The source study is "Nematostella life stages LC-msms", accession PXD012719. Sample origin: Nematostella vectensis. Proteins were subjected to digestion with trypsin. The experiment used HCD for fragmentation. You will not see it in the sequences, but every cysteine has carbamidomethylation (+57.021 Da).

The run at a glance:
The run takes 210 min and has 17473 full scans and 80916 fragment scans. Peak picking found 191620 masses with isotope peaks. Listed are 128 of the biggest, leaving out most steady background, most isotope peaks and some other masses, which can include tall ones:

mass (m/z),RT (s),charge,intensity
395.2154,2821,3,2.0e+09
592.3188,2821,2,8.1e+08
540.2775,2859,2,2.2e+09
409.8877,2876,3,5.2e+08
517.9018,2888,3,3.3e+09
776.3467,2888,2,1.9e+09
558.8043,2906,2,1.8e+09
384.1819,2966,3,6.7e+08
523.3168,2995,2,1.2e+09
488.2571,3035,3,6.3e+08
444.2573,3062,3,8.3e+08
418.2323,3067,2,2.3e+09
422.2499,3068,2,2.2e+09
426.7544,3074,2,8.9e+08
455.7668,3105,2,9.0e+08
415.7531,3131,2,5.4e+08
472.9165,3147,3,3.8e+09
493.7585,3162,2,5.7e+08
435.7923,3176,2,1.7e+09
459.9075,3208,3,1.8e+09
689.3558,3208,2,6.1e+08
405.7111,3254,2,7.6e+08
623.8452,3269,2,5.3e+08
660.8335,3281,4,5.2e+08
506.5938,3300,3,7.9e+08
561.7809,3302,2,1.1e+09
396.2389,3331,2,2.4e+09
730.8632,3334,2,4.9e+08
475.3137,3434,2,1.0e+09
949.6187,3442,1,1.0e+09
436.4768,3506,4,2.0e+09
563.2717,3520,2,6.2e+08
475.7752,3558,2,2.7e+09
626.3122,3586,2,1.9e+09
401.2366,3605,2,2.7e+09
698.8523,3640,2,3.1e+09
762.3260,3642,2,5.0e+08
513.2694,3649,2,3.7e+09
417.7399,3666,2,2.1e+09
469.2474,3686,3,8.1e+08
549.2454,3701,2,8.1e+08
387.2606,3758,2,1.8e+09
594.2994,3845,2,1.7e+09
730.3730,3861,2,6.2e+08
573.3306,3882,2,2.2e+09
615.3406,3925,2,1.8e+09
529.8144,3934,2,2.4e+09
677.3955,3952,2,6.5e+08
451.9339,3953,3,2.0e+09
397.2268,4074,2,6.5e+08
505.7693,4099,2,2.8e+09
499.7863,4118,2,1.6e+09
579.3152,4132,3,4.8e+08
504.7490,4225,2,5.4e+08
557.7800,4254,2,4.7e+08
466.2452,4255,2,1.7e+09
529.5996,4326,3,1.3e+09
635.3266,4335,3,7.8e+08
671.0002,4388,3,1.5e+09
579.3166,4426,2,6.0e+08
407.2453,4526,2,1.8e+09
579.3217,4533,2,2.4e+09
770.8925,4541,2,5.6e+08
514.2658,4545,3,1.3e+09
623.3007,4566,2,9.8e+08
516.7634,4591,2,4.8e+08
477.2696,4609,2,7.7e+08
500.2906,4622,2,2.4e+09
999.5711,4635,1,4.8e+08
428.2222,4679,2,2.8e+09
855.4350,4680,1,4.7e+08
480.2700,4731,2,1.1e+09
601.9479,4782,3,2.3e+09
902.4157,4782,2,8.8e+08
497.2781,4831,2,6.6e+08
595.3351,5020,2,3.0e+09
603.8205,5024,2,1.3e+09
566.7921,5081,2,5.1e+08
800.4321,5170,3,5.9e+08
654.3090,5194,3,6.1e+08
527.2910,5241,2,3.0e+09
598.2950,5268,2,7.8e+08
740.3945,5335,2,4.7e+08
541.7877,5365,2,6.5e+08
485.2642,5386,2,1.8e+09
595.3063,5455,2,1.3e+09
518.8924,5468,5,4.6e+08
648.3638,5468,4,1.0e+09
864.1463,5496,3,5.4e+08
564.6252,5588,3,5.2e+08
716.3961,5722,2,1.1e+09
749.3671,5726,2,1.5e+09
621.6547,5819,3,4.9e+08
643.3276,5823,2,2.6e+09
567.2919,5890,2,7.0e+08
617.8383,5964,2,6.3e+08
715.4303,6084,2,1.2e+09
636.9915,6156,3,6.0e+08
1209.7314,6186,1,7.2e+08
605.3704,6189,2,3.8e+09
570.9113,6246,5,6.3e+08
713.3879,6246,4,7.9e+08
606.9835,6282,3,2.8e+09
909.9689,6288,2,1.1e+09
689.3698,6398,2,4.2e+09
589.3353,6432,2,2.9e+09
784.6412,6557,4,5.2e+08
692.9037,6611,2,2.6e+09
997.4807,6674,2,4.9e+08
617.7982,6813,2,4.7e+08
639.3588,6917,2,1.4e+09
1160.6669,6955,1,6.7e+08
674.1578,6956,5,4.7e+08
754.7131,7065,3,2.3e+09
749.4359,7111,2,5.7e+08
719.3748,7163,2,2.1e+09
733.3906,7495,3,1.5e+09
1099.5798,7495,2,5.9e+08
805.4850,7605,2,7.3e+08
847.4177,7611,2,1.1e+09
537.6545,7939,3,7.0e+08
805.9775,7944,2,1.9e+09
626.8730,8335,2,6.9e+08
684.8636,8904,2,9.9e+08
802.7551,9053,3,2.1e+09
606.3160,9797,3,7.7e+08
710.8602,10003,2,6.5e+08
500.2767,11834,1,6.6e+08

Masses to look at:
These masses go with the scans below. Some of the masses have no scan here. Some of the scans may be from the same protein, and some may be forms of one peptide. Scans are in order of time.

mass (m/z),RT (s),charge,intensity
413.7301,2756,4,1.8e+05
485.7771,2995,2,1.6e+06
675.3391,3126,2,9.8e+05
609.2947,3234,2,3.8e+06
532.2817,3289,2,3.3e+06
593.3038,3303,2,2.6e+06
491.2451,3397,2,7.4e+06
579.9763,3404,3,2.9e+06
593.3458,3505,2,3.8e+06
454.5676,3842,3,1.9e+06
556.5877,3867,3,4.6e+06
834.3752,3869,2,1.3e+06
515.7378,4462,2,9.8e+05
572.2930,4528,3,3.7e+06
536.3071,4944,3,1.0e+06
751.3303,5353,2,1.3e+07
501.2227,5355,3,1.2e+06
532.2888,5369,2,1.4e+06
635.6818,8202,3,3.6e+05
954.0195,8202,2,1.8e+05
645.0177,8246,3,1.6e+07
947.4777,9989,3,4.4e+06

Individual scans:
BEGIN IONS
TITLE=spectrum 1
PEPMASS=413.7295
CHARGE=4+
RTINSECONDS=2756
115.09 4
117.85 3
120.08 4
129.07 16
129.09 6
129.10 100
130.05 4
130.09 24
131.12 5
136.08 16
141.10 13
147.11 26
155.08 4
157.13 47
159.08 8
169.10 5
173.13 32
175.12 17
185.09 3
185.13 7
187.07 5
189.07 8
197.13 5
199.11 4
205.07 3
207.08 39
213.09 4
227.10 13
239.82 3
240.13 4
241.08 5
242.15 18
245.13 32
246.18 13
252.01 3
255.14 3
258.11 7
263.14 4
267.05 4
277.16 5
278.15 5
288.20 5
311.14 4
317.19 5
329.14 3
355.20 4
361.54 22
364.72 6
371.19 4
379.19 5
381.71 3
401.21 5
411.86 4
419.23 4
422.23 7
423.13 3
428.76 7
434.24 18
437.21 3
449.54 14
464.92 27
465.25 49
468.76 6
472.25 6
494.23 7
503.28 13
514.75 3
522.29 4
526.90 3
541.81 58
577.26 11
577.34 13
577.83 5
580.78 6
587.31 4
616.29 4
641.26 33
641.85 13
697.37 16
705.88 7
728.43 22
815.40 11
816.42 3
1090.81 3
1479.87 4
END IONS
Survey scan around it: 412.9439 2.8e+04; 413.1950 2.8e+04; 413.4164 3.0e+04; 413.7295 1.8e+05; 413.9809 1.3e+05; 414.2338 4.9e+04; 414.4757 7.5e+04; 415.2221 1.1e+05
Assignments:
147.11,y1
246.18,y2
503.28,y4
728.43,y6
364.72,y6^2+
428.76,y7^2+
541.81,y9^2+
361.54,y9^3+
577.34,y10^2+
641.85,y11^2+
705.88,y12^2+
381.71,y13^4+
129.07,b2
242.15,b3
129.10,y1-H2O
130.09,y1-NH3
697.37,y12-NH3^2+
311.14,internal QEA-H2O
329.14,internal QEA
355.20,internal PEK
371.19,internal IQE
Sequences that fit:
- GAIQEAPEKPKQEVK	confident
From: Uncharacterized protein (NEMVEDRAFT_v1g196670, A7RG19)

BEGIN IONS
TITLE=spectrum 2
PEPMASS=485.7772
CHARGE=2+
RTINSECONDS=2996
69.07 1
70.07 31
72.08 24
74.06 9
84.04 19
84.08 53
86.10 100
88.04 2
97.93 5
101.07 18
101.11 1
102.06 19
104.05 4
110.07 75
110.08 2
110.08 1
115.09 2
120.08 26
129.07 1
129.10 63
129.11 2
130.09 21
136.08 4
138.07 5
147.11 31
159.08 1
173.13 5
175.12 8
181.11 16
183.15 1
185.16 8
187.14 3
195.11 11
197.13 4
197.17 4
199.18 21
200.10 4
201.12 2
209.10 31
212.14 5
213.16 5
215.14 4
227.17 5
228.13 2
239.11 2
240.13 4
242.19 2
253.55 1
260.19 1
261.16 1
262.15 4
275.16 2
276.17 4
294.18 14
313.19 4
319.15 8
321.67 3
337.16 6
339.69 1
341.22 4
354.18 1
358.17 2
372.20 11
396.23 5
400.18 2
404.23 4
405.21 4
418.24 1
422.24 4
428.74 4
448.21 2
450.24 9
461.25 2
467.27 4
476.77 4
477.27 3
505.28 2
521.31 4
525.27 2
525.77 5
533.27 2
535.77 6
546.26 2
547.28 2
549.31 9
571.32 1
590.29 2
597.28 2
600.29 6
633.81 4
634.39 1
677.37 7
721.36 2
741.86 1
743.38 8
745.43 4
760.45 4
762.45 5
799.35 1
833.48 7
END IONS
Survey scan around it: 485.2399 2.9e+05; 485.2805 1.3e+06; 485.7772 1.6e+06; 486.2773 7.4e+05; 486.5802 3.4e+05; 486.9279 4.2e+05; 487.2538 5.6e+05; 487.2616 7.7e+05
Assignments:
147.11,y1
294.18,y2
422.24,y3
521.31,y4
261.16,y4^2+
634.39,y5
762.45,y6
833.48,y7
209.10,b2
337.16,b3
450.24,b4
549.31,b5
275.16,b5^2+
677.37,b6
129.10,y1-H2O
130.09,y1-NH3
276.17,y2-H2O
404.23,y3-H2O
405.21,y3-NH3
745.43,y6-NH3
319.15,b3-H2O
181.11,a2
476.77,precursor-H2O^2+
477.27,precursor-NH3^2+
185.16,internal LV-CO
200.10,internal AQ
213.16,internal LV
228.13,internal VQ
313.19,internal AQL
341.22,internal QLV
72.08,Imm-V
84.04,Imm-Q-NH3
84.08,Imm-K-NH3
86.10,Imm-L/I
101.07,Imm-Q
101.11,Imm-K
110.07,Imm-H
120.08,Imm-F
Sequences that fit:
- HAQLVQFK	confident
From: Methylcrotonoyl-CoA carboxylase subunit alpha, mitochondrial (NEMVEDRAFT_v1g162924, A7RUP0)

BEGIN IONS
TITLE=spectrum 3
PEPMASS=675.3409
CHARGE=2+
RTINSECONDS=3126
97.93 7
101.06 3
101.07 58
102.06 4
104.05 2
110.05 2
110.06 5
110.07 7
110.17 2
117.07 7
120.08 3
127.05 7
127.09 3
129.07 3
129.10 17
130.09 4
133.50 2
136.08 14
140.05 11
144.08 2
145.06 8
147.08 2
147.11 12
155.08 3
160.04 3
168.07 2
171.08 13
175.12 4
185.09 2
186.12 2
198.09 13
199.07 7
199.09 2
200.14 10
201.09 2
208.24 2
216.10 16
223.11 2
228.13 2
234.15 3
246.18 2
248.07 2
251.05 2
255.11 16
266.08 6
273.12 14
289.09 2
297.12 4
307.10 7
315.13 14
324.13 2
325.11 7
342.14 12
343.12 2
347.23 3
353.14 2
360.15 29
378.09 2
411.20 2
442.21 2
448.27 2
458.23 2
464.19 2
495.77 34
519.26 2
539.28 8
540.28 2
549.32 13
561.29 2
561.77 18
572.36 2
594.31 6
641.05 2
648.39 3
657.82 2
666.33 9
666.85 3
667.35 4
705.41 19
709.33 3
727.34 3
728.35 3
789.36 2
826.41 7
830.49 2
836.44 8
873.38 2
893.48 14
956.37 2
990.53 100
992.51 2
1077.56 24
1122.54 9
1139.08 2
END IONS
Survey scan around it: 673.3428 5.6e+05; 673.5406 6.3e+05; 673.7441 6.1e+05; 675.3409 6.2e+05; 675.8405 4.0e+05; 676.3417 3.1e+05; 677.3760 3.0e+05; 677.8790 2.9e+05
Assignments:
147.11,y1
246.18,y2
347.23,y3
448.27,y4
549.32,y5
648.39,y6
705.41,y7
893.48,y9
990.53,y10
495.77,y10^2+
1077.56,y11
539.28,y11^2+
145.06,b2
273.12,b3
360.15,b4
129.10,y1-H2O
130.09,y1-NH3
594.31,y12-H2O^2+
127.05,b2-H2O
255.11,b3-H2O
342.14,b4-H2O
343.12,b4-NH3
117.07,a2
666.33,precursor-H2O^2+
127.09,internal PG-CO
155.08,internal PG
185.09,internal SP
198.09,internal SQ-H2O
216.10,internal SQ
442.21,internal PGMGV
101.07,Imm-Q
104.05,Imm-M
Sequences that fit:
- GSQSPGMGVTTTVK	confident
From: Uncharacterized protein (NEMVEDRAFT_v1g196670, A7RG19)

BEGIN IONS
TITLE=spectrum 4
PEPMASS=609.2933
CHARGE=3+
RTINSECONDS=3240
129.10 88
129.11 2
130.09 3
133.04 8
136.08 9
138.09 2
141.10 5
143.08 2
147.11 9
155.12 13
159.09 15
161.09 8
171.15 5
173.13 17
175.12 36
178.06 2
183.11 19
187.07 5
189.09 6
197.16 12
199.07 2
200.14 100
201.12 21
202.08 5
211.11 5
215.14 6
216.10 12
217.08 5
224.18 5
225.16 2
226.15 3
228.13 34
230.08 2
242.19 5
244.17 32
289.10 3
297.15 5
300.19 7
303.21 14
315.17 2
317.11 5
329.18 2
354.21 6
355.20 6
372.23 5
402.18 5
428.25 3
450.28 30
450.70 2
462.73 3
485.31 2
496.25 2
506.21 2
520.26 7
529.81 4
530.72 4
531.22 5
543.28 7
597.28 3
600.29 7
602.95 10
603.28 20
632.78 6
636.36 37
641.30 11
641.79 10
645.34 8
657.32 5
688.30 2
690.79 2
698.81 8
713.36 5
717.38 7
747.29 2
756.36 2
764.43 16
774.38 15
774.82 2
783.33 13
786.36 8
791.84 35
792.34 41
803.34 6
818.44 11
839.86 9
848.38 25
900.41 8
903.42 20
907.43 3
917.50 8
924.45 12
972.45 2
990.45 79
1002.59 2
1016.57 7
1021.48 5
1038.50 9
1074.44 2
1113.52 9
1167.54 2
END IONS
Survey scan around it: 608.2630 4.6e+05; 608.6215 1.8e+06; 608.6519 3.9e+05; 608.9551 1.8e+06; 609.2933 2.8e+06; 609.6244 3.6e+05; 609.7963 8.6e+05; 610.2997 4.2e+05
Assignments:
175.12,y1
303.21,y2
450.28,y3
636.36,y4
764.43,y5
924.45,y6
462.73,y6^2+
1038.50,y7
1167.54,y8
641.30,y9^2+
698.81,y10^2+
791.84,y12^2+
848.38,y13^2+
242.19,b2
428.25,b4
543.28,b5
657.32,b6
786.36,b7
900.41,b8
450.70,b8^2+
530.72,b9^2+
907.43,y6-NH3
1021.48,y7-NH3
632.78,y9-NH3^2+
783.33,y12-NH3^2+
839.86,y13-NH3^2+
224.18,b2-H2O
225.16,b2-NH3
141.10,b3-H2O^2+
602.95,precursor-NH3^3+
129.11,Imm-R
133.04,Imm-C(cam)
159.09,Imm-W
531.22,b9^2+ 13C
603.28,precursor-NH3^3+ 13C
792.34,y12^2+ 13C
Sequences that fit:
- KLGEDNENCQWFKR at M+2	confident
From: Uncharacterized protein (NEMVEDRAFT_v1g49232, A7T9B2)

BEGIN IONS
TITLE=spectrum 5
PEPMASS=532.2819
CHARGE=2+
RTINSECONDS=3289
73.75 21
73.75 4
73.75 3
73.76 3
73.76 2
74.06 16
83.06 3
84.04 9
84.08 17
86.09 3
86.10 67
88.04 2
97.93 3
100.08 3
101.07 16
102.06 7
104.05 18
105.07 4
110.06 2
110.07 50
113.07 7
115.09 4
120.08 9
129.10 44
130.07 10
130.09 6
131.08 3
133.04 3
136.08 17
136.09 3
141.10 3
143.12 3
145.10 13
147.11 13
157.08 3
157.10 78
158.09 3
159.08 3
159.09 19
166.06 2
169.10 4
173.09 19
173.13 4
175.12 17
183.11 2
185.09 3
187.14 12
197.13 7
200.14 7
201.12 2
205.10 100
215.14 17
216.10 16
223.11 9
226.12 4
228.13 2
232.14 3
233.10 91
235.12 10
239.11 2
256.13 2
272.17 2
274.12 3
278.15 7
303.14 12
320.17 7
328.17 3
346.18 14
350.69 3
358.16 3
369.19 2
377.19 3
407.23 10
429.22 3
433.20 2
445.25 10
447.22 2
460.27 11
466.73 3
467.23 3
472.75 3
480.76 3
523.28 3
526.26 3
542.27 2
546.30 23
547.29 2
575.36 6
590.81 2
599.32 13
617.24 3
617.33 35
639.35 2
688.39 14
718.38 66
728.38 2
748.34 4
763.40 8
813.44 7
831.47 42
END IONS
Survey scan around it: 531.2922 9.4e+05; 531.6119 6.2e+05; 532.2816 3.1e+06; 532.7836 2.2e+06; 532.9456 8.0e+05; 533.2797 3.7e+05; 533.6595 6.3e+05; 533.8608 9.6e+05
Assignments:
175.12,y1
232.14,y2
445.25,y4
546.30,y5
617.33,y6
831.47,y8
233.10,b2
346.18,b3
718.38,b7
158.09,y1-NH3
350.69,y7-H2O^2+
407.23,y8-H2O^2+
472.75,y9-H2O^2+
328.17,b3-H2O
429.22,b4-H2O
74.06,a1
205.10,a2
523.28,precursor-H2O^2+
145.10,internal TA-CO
173.09,internal TA
173.13,internal TV-CO
183.11,internal TV-H2O
187.14,internal LT-CO
197.13,internal LT-H2O
201.12,internal TV
215.14,internal LT
86.10,Imm-L/I
104.05,Imm-M
Sequences that fit:
- TMLTATVNGR	confident
From: Methylcrotonoyl-CoA carboxylase subunit alpha, mitochondrial (NEMVEDRAFT_v1g162924, A7RUP0)

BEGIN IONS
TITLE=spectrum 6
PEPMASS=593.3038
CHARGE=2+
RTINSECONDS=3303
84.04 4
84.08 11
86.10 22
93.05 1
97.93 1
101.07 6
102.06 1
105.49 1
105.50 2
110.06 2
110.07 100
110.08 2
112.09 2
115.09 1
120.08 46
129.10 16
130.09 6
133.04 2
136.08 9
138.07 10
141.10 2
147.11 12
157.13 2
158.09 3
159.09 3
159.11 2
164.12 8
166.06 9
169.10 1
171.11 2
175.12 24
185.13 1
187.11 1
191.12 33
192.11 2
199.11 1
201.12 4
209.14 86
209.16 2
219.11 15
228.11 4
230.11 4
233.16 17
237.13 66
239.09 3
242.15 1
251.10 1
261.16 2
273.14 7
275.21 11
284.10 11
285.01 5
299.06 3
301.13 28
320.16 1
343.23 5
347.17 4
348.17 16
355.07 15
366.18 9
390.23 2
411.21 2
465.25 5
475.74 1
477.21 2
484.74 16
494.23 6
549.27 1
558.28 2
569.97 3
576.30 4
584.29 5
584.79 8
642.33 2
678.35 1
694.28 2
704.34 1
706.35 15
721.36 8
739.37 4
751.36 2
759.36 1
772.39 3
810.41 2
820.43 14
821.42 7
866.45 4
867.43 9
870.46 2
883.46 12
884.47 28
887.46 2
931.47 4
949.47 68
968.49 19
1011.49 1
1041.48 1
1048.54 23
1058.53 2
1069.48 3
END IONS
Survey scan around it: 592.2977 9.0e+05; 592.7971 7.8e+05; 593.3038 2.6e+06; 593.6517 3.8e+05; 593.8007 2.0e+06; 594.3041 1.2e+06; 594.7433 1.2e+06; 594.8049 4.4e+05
Assignments:
175.12,y1
347.17,y3
494.23,y4
721.36,y6
820.43,y7
949.47,y8
1048.54,y9
237.13,b2
366.18,b3
465.25,b4
1011.49,b9
158.09,y1-NH3
477.21,y4-NH3
704.34,y6-NH3
931.47,y8-H2O
348.17,b3-H2O
209.14,a2
584.29,precursor-H2O^2+
584.79,precursor-NH3^2+
84.04,Imm-E-H2O
101.07,Imm-Q
102.06,Imm-E
110.07,Imm-H
112.09,Imm-R-NH3
120.08,Imm-F
Sequences that fit:
- HVEVQVFGDR	confident
From: Methylcrotonoyl-CoA carboxylase subunit alpha, mitochondrial (NEMVEDRAFT_v1g162924, A7RUP0)

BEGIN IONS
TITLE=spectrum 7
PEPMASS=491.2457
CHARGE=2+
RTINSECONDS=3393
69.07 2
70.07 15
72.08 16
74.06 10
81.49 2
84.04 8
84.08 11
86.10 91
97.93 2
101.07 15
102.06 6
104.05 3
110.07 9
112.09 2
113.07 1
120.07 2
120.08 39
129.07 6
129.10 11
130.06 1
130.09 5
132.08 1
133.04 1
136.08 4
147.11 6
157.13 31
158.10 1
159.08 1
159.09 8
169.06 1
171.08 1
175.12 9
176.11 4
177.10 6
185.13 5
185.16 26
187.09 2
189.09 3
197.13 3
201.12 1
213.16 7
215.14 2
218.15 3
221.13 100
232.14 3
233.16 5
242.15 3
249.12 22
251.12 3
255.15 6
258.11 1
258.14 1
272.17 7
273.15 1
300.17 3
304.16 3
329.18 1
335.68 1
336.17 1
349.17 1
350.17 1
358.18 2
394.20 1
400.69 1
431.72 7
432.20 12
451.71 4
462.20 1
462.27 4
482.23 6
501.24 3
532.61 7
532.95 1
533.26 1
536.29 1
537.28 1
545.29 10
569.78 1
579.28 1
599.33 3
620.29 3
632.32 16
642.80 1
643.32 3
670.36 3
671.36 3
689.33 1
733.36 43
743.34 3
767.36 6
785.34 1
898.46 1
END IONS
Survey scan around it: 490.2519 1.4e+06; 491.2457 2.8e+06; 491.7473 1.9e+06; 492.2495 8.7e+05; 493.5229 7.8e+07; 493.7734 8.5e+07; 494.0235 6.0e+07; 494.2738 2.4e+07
Assignments:
175.12,y1
272.17,y2
432.20,y3
545.29,y4
273.15,y4^2+
632.32,y5
733.36,y6
249.12,b2
350.17,b3
255.15,y2-NH3
358.18,y6-H2O^2+
431.72,y7-H2O^2+
74.06,a1
221.13,a2
482.23,precursor-H2O^2+
171.08,internal TS-H2O
189.09,internal TS
201.12,internal SL
462.20,internal TSLC
70.07,Imm-P
86.10,Imm-L/I
112.09,Imm-R-NH3
120.08,Imm-F
133.04,Imm-C(cam)
Sequences that fit:
- TFTSLCPR	confident
From: Uncharacterized protein (NEMVEDRAFT_v1g49232, A7T9B2)

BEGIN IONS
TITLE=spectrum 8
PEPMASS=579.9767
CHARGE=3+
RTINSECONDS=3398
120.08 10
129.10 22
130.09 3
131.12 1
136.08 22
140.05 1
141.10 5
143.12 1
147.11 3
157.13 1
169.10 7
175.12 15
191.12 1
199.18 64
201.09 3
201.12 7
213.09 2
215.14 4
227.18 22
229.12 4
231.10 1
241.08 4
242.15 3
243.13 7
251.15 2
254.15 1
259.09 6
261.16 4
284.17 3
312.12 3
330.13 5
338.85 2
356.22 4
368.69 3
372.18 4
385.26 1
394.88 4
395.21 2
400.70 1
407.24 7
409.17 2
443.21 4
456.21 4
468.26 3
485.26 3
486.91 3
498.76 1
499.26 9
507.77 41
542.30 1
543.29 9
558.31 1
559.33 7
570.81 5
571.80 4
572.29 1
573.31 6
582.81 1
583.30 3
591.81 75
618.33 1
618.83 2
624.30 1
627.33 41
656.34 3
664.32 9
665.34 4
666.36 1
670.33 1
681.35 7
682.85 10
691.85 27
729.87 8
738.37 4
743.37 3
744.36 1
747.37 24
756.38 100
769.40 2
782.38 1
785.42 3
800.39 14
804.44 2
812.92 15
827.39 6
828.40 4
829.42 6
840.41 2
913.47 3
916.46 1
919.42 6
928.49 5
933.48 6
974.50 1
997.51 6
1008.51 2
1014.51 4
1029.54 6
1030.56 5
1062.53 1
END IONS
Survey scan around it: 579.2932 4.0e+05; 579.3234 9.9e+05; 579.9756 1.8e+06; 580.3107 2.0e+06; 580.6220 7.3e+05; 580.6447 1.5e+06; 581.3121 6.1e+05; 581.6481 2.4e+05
Assignments:
175.12,y1
559.33,y4
507.77,y9^2+
543.29,y10^2+
591.81,y11^2+
627.33,y12^2+
691.85,y13^2+
756.38,y14^2+
812.92,y15^2+
227.18,b2
356.22,b3
485.26,b4
542.30,y4-NH3
744.36,y6-NH3
997.51,y9-NH3
498.76,y9-H2O^2+
499.26,y9-NH3^2+
582.81,y11-H2O^2+
583.30,y11-NH3^2+
618.33,y12-H2O^2+
618.83,y12-NH3^2+
682.85,y13-H2O^2+
747.37,y14-H2O^2+
199.18,a2
141.10,internal AP-CO
169.10,internal AP
201.09,internal EA
201.12,internal EV-CO
215.14,internal IE-CO
229.12,internal EV
231.10,internal EE-CO
241.08,internal EE-H2O
243.13,internal IE
254.15,internal PGV
259.09,internal EE
312.12,internal EEA-H2O
330.13,internal EEA
372.18,internal IEE
443.21,internal IEEA
456.21,internal PGVSD
Sequences that fit:
- IIEEAPAPGVSDEVRR	confident
From: Methylcrotonoyl-CoA carboxylase subunit alpha, mitochondrial (NEMVEDRAFT_v1g162924, A7RUP0)

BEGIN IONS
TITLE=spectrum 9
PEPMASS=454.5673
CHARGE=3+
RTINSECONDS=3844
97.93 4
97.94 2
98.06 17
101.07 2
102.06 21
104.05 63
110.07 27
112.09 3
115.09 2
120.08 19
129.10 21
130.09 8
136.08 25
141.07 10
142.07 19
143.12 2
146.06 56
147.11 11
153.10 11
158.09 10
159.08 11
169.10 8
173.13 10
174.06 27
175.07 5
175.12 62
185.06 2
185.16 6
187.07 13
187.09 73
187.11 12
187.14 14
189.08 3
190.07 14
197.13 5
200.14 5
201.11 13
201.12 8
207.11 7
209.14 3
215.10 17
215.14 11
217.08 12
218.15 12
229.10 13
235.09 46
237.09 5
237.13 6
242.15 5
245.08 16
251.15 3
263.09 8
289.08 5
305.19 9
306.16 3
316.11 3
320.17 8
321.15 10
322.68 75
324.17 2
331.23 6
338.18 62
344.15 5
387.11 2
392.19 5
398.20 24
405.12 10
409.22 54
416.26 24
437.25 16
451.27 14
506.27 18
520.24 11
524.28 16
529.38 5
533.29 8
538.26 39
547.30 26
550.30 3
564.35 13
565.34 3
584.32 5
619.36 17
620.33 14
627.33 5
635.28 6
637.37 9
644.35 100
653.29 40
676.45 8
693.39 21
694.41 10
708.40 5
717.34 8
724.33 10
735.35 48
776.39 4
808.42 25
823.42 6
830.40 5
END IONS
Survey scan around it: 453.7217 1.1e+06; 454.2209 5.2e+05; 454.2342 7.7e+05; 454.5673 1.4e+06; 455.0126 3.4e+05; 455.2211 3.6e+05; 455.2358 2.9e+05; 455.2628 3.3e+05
Assignments:
175.12,y1
409.22,y3
538.26,y4
653.29,y5
724.33,y6
201.12,b2
338.18,b3
437.25,b4
524.28,b5
637.37,b6
708.40,b7
823.42,b8
158.09,y1-NH3
321.15,y2-NH3
392.19,y3-NH3
635.28,y5-H2O
320.17,b3-H2O
506.27,b5-H2O
619.36,b6-H2O
173.13,a2
306.16,internal HVS-H2O
316.11,internal ADE
324.17,internal HVS
102.06,Imm-E
110.07,Imm-H
112.09,Imm-R-NH3
136.08,Imm-Y
Sequences that fit:
- SLHVSLADEAYR at M+1	confident
From: Methylcrotonoyl-CoA carboxylase subunit alpha, mitochondrial (NEMVEDRAFT_v1g162924, A7RUP0)

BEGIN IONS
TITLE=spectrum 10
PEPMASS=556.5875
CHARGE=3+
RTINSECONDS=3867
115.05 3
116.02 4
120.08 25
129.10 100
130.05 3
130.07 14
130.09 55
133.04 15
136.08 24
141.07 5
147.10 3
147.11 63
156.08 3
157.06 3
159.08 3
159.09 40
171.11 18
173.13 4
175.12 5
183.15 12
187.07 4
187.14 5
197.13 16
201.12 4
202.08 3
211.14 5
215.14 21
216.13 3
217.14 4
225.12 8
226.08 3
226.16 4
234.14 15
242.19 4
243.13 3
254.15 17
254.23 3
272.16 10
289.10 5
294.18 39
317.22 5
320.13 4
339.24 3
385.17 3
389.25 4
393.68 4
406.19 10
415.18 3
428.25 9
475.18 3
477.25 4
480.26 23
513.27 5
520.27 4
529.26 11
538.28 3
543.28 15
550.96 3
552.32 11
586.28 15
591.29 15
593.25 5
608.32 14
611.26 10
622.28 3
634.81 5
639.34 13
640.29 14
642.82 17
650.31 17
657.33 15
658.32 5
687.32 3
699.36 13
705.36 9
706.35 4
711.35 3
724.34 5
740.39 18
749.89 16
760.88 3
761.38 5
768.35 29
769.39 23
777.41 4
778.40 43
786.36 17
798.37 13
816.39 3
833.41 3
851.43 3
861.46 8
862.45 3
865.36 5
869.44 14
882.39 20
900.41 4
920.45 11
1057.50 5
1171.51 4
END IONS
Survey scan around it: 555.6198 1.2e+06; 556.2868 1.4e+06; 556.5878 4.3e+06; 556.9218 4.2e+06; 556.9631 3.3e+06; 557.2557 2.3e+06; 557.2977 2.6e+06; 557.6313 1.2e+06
Assignments:
147.11,y1
294.18,y2
480.26,y3
608.32,y4
768.35,y5
882.39,y6
242.19,b2
428.25,b4
543.28,b5
657.33,b6
786.36,b7
393.68,b7^2+
900.41,b8
129.10,y1-H2O
130.09,y1-NH3
591.29,y4-NH3
865.36,y6-NH3
640.29,b6-NH3
385.17,b7-NH3^2+
475.18,internal CQW
120.08,Imm-F
133.04,Imm-C(cam)
159.09,Imm-W
Sequences that fit:
- KLGEDNENCQWFK	confident
From: Uncharacterized protein (NEMVEDRAFT_v1g49232, A7T9B2)

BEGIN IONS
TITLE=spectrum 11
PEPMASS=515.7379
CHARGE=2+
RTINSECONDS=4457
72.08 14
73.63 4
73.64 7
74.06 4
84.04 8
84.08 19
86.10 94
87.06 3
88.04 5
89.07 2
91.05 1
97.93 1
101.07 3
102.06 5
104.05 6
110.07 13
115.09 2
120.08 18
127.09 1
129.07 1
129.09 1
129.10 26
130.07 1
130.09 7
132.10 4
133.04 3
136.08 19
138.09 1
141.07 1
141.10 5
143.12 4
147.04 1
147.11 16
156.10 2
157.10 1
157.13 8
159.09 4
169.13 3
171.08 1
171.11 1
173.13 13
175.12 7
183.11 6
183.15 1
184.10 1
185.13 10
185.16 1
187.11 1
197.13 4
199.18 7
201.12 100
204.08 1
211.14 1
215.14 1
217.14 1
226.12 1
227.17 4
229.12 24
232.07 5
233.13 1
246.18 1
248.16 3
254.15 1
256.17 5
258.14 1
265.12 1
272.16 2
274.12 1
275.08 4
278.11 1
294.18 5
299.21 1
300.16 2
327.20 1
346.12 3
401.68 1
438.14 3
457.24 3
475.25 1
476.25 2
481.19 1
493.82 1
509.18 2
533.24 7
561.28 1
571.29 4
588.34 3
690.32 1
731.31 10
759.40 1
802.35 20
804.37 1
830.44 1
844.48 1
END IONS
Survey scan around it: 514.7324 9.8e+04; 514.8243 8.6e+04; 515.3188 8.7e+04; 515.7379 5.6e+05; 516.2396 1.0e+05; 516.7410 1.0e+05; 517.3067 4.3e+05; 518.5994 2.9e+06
Assignments:
147.11,y1
294.18,y2
457.24,y3
571.29,y4
731.31,y5
802.35,y6
401.68,y6^2+
229.12,b2
300.16,b3
129.10,y1-H2O
130.09,y1-NH3
88.04,a1
201.12,a2
272.16,a3
157.13,internal LA-CO
185.13,internal LA
204.08,internal AC-CO
232.07,internal AC
275.08,internal CN
278.11,internal NY
346.12,internal ACN
438.14,internal CNY
509.18,internal ACNY
84.08,Imm-K-NH3
86.10,Imm-L/I
87.06,Imm-N
120.08,Imm-F
133.04,Imm-C(cam)
136.08,Imm-Y
Sequences that fit:
- DLACNYFK	confident
From: Dipeptidyl-peptidase IV (NEMVEDRAFT_v1g197301, A7RHS0)

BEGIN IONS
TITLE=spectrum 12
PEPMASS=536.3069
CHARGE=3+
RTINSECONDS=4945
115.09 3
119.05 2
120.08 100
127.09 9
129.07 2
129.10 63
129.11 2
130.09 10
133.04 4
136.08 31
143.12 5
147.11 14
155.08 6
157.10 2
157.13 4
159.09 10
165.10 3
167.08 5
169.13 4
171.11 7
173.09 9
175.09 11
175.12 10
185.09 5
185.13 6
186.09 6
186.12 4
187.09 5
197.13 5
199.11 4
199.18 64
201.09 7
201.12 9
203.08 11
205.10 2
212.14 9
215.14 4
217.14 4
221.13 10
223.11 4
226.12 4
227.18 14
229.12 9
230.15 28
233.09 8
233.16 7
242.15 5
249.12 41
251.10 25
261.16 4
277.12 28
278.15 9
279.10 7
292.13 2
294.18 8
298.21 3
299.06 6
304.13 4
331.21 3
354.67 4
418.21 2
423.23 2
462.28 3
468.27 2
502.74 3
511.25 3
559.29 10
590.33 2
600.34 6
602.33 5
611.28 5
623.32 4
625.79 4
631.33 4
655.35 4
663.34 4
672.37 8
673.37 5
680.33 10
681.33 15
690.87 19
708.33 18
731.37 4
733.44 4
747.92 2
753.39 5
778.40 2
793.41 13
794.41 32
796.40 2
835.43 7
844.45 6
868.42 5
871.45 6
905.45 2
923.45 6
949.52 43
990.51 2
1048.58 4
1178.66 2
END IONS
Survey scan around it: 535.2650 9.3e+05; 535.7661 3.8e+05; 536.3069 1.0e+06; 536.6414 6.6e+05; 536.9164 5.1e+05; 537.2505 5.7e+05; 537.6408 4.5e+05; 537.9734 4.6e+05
Assignments:
147.11,y1
278.15,y2
462.28,y4
590.33,y5
753.39,y6
949.52,y8
1178.66,y10
655.35,y11^2+
690.87,y12^2+
227.18,b2
298.21,b3
129.10,y1-H2O
130.09,y1-NH3
600.34,b11-NH3^2+
199.18,a2
304.13,internal AMT
559.29,internal PVYQA
672.37,internal PVYQAI
136.08,Imm-Y
Sequences that fit:
- LIAMTKPVYQAIMK	confident
From: U5 small nuclear ribonucleoprotein 200 kDa helicase (NEMVEDRAFT_v1g158557, A7RH22)

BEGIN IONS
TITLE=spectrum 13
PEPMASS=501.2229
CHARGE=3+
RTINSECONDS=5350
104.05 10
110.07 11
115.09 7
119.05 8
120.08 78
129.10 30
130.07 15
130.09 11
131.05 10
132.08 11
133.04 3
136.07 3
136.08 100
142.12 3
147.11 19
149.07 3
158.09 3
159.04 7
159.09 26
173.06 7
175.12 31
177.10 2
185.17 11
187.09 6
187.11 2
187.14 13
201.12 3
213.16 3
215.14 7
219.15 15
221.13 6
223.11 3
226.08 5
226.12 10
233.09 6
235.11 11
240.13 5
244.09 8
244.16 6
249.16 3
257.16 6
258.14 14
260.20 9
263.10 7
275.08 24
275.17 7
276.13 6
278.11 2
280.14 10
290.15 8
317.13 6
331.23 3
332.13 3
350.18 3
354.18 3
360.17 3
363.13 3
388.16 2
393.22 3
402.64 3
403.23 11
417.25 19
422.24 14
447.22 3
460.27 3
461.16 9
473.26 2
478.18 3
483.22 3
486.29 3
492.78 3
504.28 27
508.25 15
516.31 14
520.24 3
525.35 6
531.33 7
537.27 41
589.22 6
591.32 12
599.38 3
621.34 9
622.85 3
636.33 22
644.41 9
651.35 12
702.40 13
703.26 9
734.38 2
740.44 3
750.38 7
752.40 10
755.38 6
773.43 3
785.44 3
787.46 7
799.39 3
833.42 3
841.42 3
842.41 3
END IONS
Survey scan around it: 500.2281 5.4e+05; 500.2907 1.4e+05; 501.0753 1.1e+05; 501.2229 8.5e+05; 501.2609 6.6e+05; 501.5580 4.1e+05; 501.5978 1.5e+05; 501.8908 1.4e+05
Assignments:
147.11,y1
275.17,y2
422.24,y3
537.27,y4
636.33,y5
275.08,b2
461.16,b3
589.22,b4
703.26,b5
129.10,y1-H2O
130.09,y1-NH3
257.16,y2-H2O
258.14,y2-NH3
520.24,y4-NH3
120.08,Imm-F
133.04,Imm-C(cam)
136.08,Imm-Y
159.09,Imm-W
Sequences that fit:
- NCWQNYVDFQK	confident
From: Uncharacterized protein (NEMVEDRAFT_v1g49232, A7T9B2)

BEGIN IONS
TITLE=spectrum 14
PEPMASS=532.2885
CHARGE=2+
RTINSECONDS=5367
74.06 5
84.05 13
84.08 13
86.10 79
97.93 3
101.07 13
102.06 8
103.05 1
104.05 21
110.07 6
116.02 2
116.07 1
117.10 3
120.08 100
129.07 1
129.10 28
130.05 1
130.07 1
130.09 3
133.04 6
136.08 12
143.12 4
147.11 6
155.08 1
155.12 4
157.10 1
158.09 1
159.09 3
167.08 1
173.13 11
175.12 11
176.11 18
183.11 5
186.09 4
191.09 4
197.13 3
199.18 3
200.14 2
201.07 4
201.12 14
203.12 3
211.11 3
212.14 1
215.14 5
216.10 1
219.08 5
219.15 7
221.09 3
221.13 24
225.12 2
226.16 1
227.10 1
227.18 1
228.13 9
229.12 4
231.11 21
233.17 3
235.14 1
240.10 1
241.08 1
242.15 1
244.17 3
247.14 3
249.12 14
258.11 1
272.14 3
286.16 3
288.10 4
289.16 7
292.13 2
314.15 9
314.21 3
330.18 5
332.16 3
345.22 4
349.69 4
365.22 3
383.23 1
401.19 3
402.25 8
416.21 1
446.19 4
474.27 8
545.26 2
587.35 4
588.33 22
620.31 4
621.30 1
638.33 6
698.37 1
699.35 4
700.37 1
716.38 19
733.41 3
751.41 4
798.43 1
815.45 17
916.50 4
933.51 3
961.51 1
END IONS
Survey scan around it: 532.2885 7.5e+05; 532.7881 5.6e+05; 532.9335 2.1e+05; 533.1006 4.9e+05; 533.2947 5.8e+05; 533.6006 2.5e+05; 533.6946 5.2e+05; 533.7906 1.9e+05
Assignments:
175.12,y1
289.16,y2
402.25,y3
588.33,y4
716.38,y5
815.45,y6
916.50,y7
249.12,b2
158.09,y1-NH3
272.14,y2-NH3
699.35,y5-NH3
798.43,y6-NH3
231.11,b2-H2O
330.18,b3-H2O
221.13,a2
173.13,internal TV-CO
183.11,internal TV-H2O
200.14,internal VQ-CO
201.12,internal TV
228.13,internal VQ
74.06,Imm-T
84.05,Imm-Q-NH3
86.10,Imm-L/I
101.07,Imm-Q
120.08,Imm-F
159.09,Imm-W
Sequences that fit:
- FTVQWLNR	confident
From: Dipeptidyl-peptidase IV (NEMVEDRAFT_v1g197301, A7RHS0)

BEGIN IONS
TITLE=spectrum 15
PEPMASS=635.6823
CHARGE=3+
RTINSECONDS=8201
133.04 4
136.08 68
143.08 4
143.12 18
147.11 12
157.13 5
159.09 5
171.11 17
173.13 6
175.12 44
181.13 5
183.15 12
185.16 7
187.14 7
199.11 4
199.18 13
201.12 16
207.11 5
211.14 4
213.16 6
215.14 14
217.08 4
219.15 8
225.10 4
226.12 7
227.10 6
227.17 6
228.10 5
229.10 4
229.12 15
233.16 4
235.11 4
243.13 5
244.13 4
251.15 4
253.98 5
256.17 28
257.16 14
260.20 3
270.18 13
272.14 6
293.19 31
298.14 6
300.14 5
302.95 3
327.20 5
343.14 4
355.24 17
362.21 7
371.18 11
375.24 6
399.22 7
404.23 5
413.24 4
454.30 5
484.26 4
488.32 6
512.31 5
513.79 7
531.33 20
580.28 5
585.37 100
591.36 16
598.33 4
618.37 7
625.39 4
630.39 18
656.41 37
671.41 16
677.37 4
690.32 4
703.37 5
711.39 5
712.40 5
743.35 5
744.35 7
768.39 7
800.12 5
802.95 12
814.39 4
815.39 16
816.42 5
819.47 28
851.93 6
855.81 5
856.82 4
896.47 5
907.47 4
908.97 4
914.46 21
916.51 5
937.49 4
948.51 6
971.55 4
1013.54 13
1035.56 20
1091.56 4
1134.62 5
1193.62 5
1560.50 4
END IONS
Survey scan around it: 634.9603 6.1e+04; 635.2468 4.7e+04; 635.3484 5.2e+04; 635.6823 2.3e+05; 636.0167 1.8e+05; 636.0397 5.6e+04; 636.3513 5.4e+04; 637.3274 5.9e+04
Assignments:
175.12,y1
375.24,y3
488.32,y4
585.37,y5
293.19,y5^2+
656.41,y6
819.47,y7
948.51,y8
1035.56,y9
1193.62,y11
171.11,b2
270.18,b3
399.22,b4
512.31,b5
625.39,b6
143.12,a2
173.13,internal IS-CO
183.15,internal PL-CO
185.16,internal LV-CO
199.18,internal II-CO
201.12,internal IS
207.11,internal YA-CO
211.14,internal PL
213.16,internal LV
215.14,internal EI-CO
217.08,internal SE
227.17,internal II
229.12,internal VE
235.11,internal YA
243.13,internal EI
136.08,Imm-Y
Sequences that fit:
- GLVEIISSASEYAPLSIR	confident
From: U5 small nuclear ribonucleoprotein 200 kDa helicase (NEMVEDRAFT_v1g158557, A7RH22)

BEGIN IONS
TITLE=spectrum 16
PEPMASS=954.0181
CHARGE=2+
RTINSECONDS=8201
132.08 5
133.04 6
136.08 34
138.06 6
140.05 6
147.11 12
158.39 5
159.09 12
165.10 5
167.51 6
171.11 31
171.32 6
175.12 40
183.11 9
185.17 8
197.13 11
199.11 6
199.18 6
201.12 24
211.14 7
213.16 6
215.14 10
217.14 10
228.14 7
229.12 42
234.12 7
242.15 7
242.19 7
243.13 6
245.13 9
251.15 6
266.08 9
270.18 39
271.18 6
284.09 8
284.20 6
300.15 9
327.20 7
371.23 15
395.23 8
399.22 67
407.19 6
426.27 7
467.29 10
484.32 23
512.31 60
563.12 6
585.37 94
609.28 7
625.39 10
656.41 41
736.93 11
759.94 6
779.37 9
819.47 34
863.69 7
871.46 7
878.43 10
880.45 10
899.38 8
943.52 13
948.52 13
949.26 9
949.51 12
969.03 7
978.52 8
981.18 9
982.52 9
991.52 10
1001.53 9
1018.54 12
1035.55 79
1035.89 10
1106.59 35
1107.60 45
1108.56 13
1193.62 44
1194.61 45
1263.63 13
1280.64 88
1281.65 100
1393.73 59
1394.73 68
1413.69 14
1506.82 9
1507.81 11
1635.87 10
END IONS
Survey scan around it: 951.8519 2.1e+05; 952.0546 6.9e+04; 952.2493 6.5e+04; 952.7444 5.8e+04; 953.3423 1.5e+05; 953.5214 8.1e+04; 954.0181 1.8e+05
Assignments:
175.12,y1
585.37,y5
656.41,y6
819.47,y7
948.52,y8
1035.55,y9
1106.59,y10
1193.62,y11
1280.64,y12
1393.73,y13
1506.82,y14
1635.87,y15
171.11,b2
270.18,b3
399.22,b4
512.31,b5
625.39,b6
271.18,y2-NH3
1263.63,y12-NH3
242.19,a3
371.23,a4
484.32,a5
183.11,internal IS-H2O
185.17,internal LV-CO
201.12,internal IS
211.14,internal PL
213.16,internal LV
215.14,internal EI-CO
229.12,internal VE
243.13,internal EI
136.08,Imm-Y
1107.60,y10 13C
1194.61,y11 13C
1281.65,y12 13C
1394.73,y13 13C
1507.81,y14 13C
Sequences that fit:
- GLVEIISSASEYAPLSIR at M+2	confident
From: U5 small nuclear ribonucleoprotein 200 kDa helicase (NEMVEDRAFT_v1g158557, A7RH22)

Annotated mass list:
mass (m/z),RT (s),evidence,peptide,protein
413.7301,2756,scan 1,GAIQEAPEKPKQEVK,Uncharacterized protein (A7RG19)
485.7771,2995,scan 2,HAQLVQFK,"Methylcrotonoyl-CoA carboxylase subunit alpha, mitochondrial (A7RUP0)"
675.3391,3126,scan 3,GSQSPGMGVTTTVK,Uncharacterized protein (A7RG19)
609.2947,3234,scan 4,KLGEDNENCQWFKR at M+2,Uncharacterized protein (A7T9B2)
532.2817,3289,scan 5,TMLTATVNGR,"Methylcrotonoyl-CoA carboxylase subunit alpha, mitochondrial (A7RUP0)"
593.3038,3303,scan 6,HVEVQVFGDR,"Methylcrotonoyl-CoA carboxylase subunit alpha, mitochondrial (A7RUP0)"
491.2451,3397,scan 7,TFTSLCPR,Uncharacterized protein (A7T9B2)
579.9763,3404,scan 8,IIEEAPAPGVSDEVRR,"Methylcrotonoyl-CoA carboxylase subunit alpha, mitochondrial (A7RUP0)"
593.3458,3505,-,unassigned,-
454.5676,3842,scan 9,SLHVSLADEAYR at M+1,"Methylcrotonoyl-CoA carboxylase subunit alpha, mitochondrial (A7RUP0)"
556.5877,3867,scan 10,KLGEDNENCQWFK,Uncharacterized protein (A7T9B2)
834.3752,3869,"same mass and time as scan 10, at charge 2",KLGEDNENCQWFK,Uncharacterized protein (A7T9B2)
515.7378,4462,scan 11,DLACNYFK,Dipeptidyl-peptidase IV (A7RHS0)
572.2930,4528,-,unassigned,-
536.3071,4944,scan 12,LIAMTKPVYQAIMK,U5 small nuclear ribonucleoprotein 200 kDa helicase (A7RH22)
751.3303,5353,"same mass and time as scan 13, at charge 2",NCWQNYVDFQK,Uncharacterized protein (A7T9B2)
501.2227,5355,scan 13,NCWQNYVDFQK,Uncharacterized protein (A7T9B2)
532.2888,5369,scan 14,FTVQWLNR,Dipeptidyl-peptidase IV (A7RHS0)
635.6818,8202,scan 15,GLVEIISSASEYAPLSIR,U5 small nuclear ribonucleoprotein 200 kDa helicase (A7RH22)
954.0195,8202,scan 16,GLVEIISSASEYAPLSIR at M+2,U5 small nuclear ribonucleoprotein 200 kDa helicase (A7RH22)
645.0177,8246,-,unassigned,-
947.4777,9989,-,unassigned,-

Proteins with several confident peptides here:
- Scans 1 and 3: 2 peptides of Uncharacterized protein (NEMVEDRAFT_v1g196670, A7RG19). These scans cover residues 327-341 and 575-588 of its 744 residues.
- Scans 2, 5, 6, 8 and 9: 5 peptides of Methylcrotonoyl-CoA carboxylase subunit alpha, mitochondrial (NEMVEDRAFT_v1g162924, A7RUP0). These scans cover residues 72-83, 241-250, 271-286, 582-591 and 693-700 of its 711 residues.
- Scans 4, 7, 10 and 13: 4 peptides of Uncharacterized protein (NEMVEDRAFT_v1g49232, A7T9B2). These scans cover residues 17-27 and 31-52 of its 54 residues.
- Scans 11 and 14: 2 peptides of Dipeptidyl-peptidase IV (NEMVEDRAFT_v1g197301, A7RHS0). These scans cover residues 584-591 and 721-728 of its 1229 residues.
- Scans 12, 15 and 16: 2 peptides of U5 small nuclear ribonucleoprotein 200 kDa helicase (NEMVEDRAFT_v1g158557, A7RH22). These scans cover residues 1539-1552 and 1844-1861 of its 2147 residues.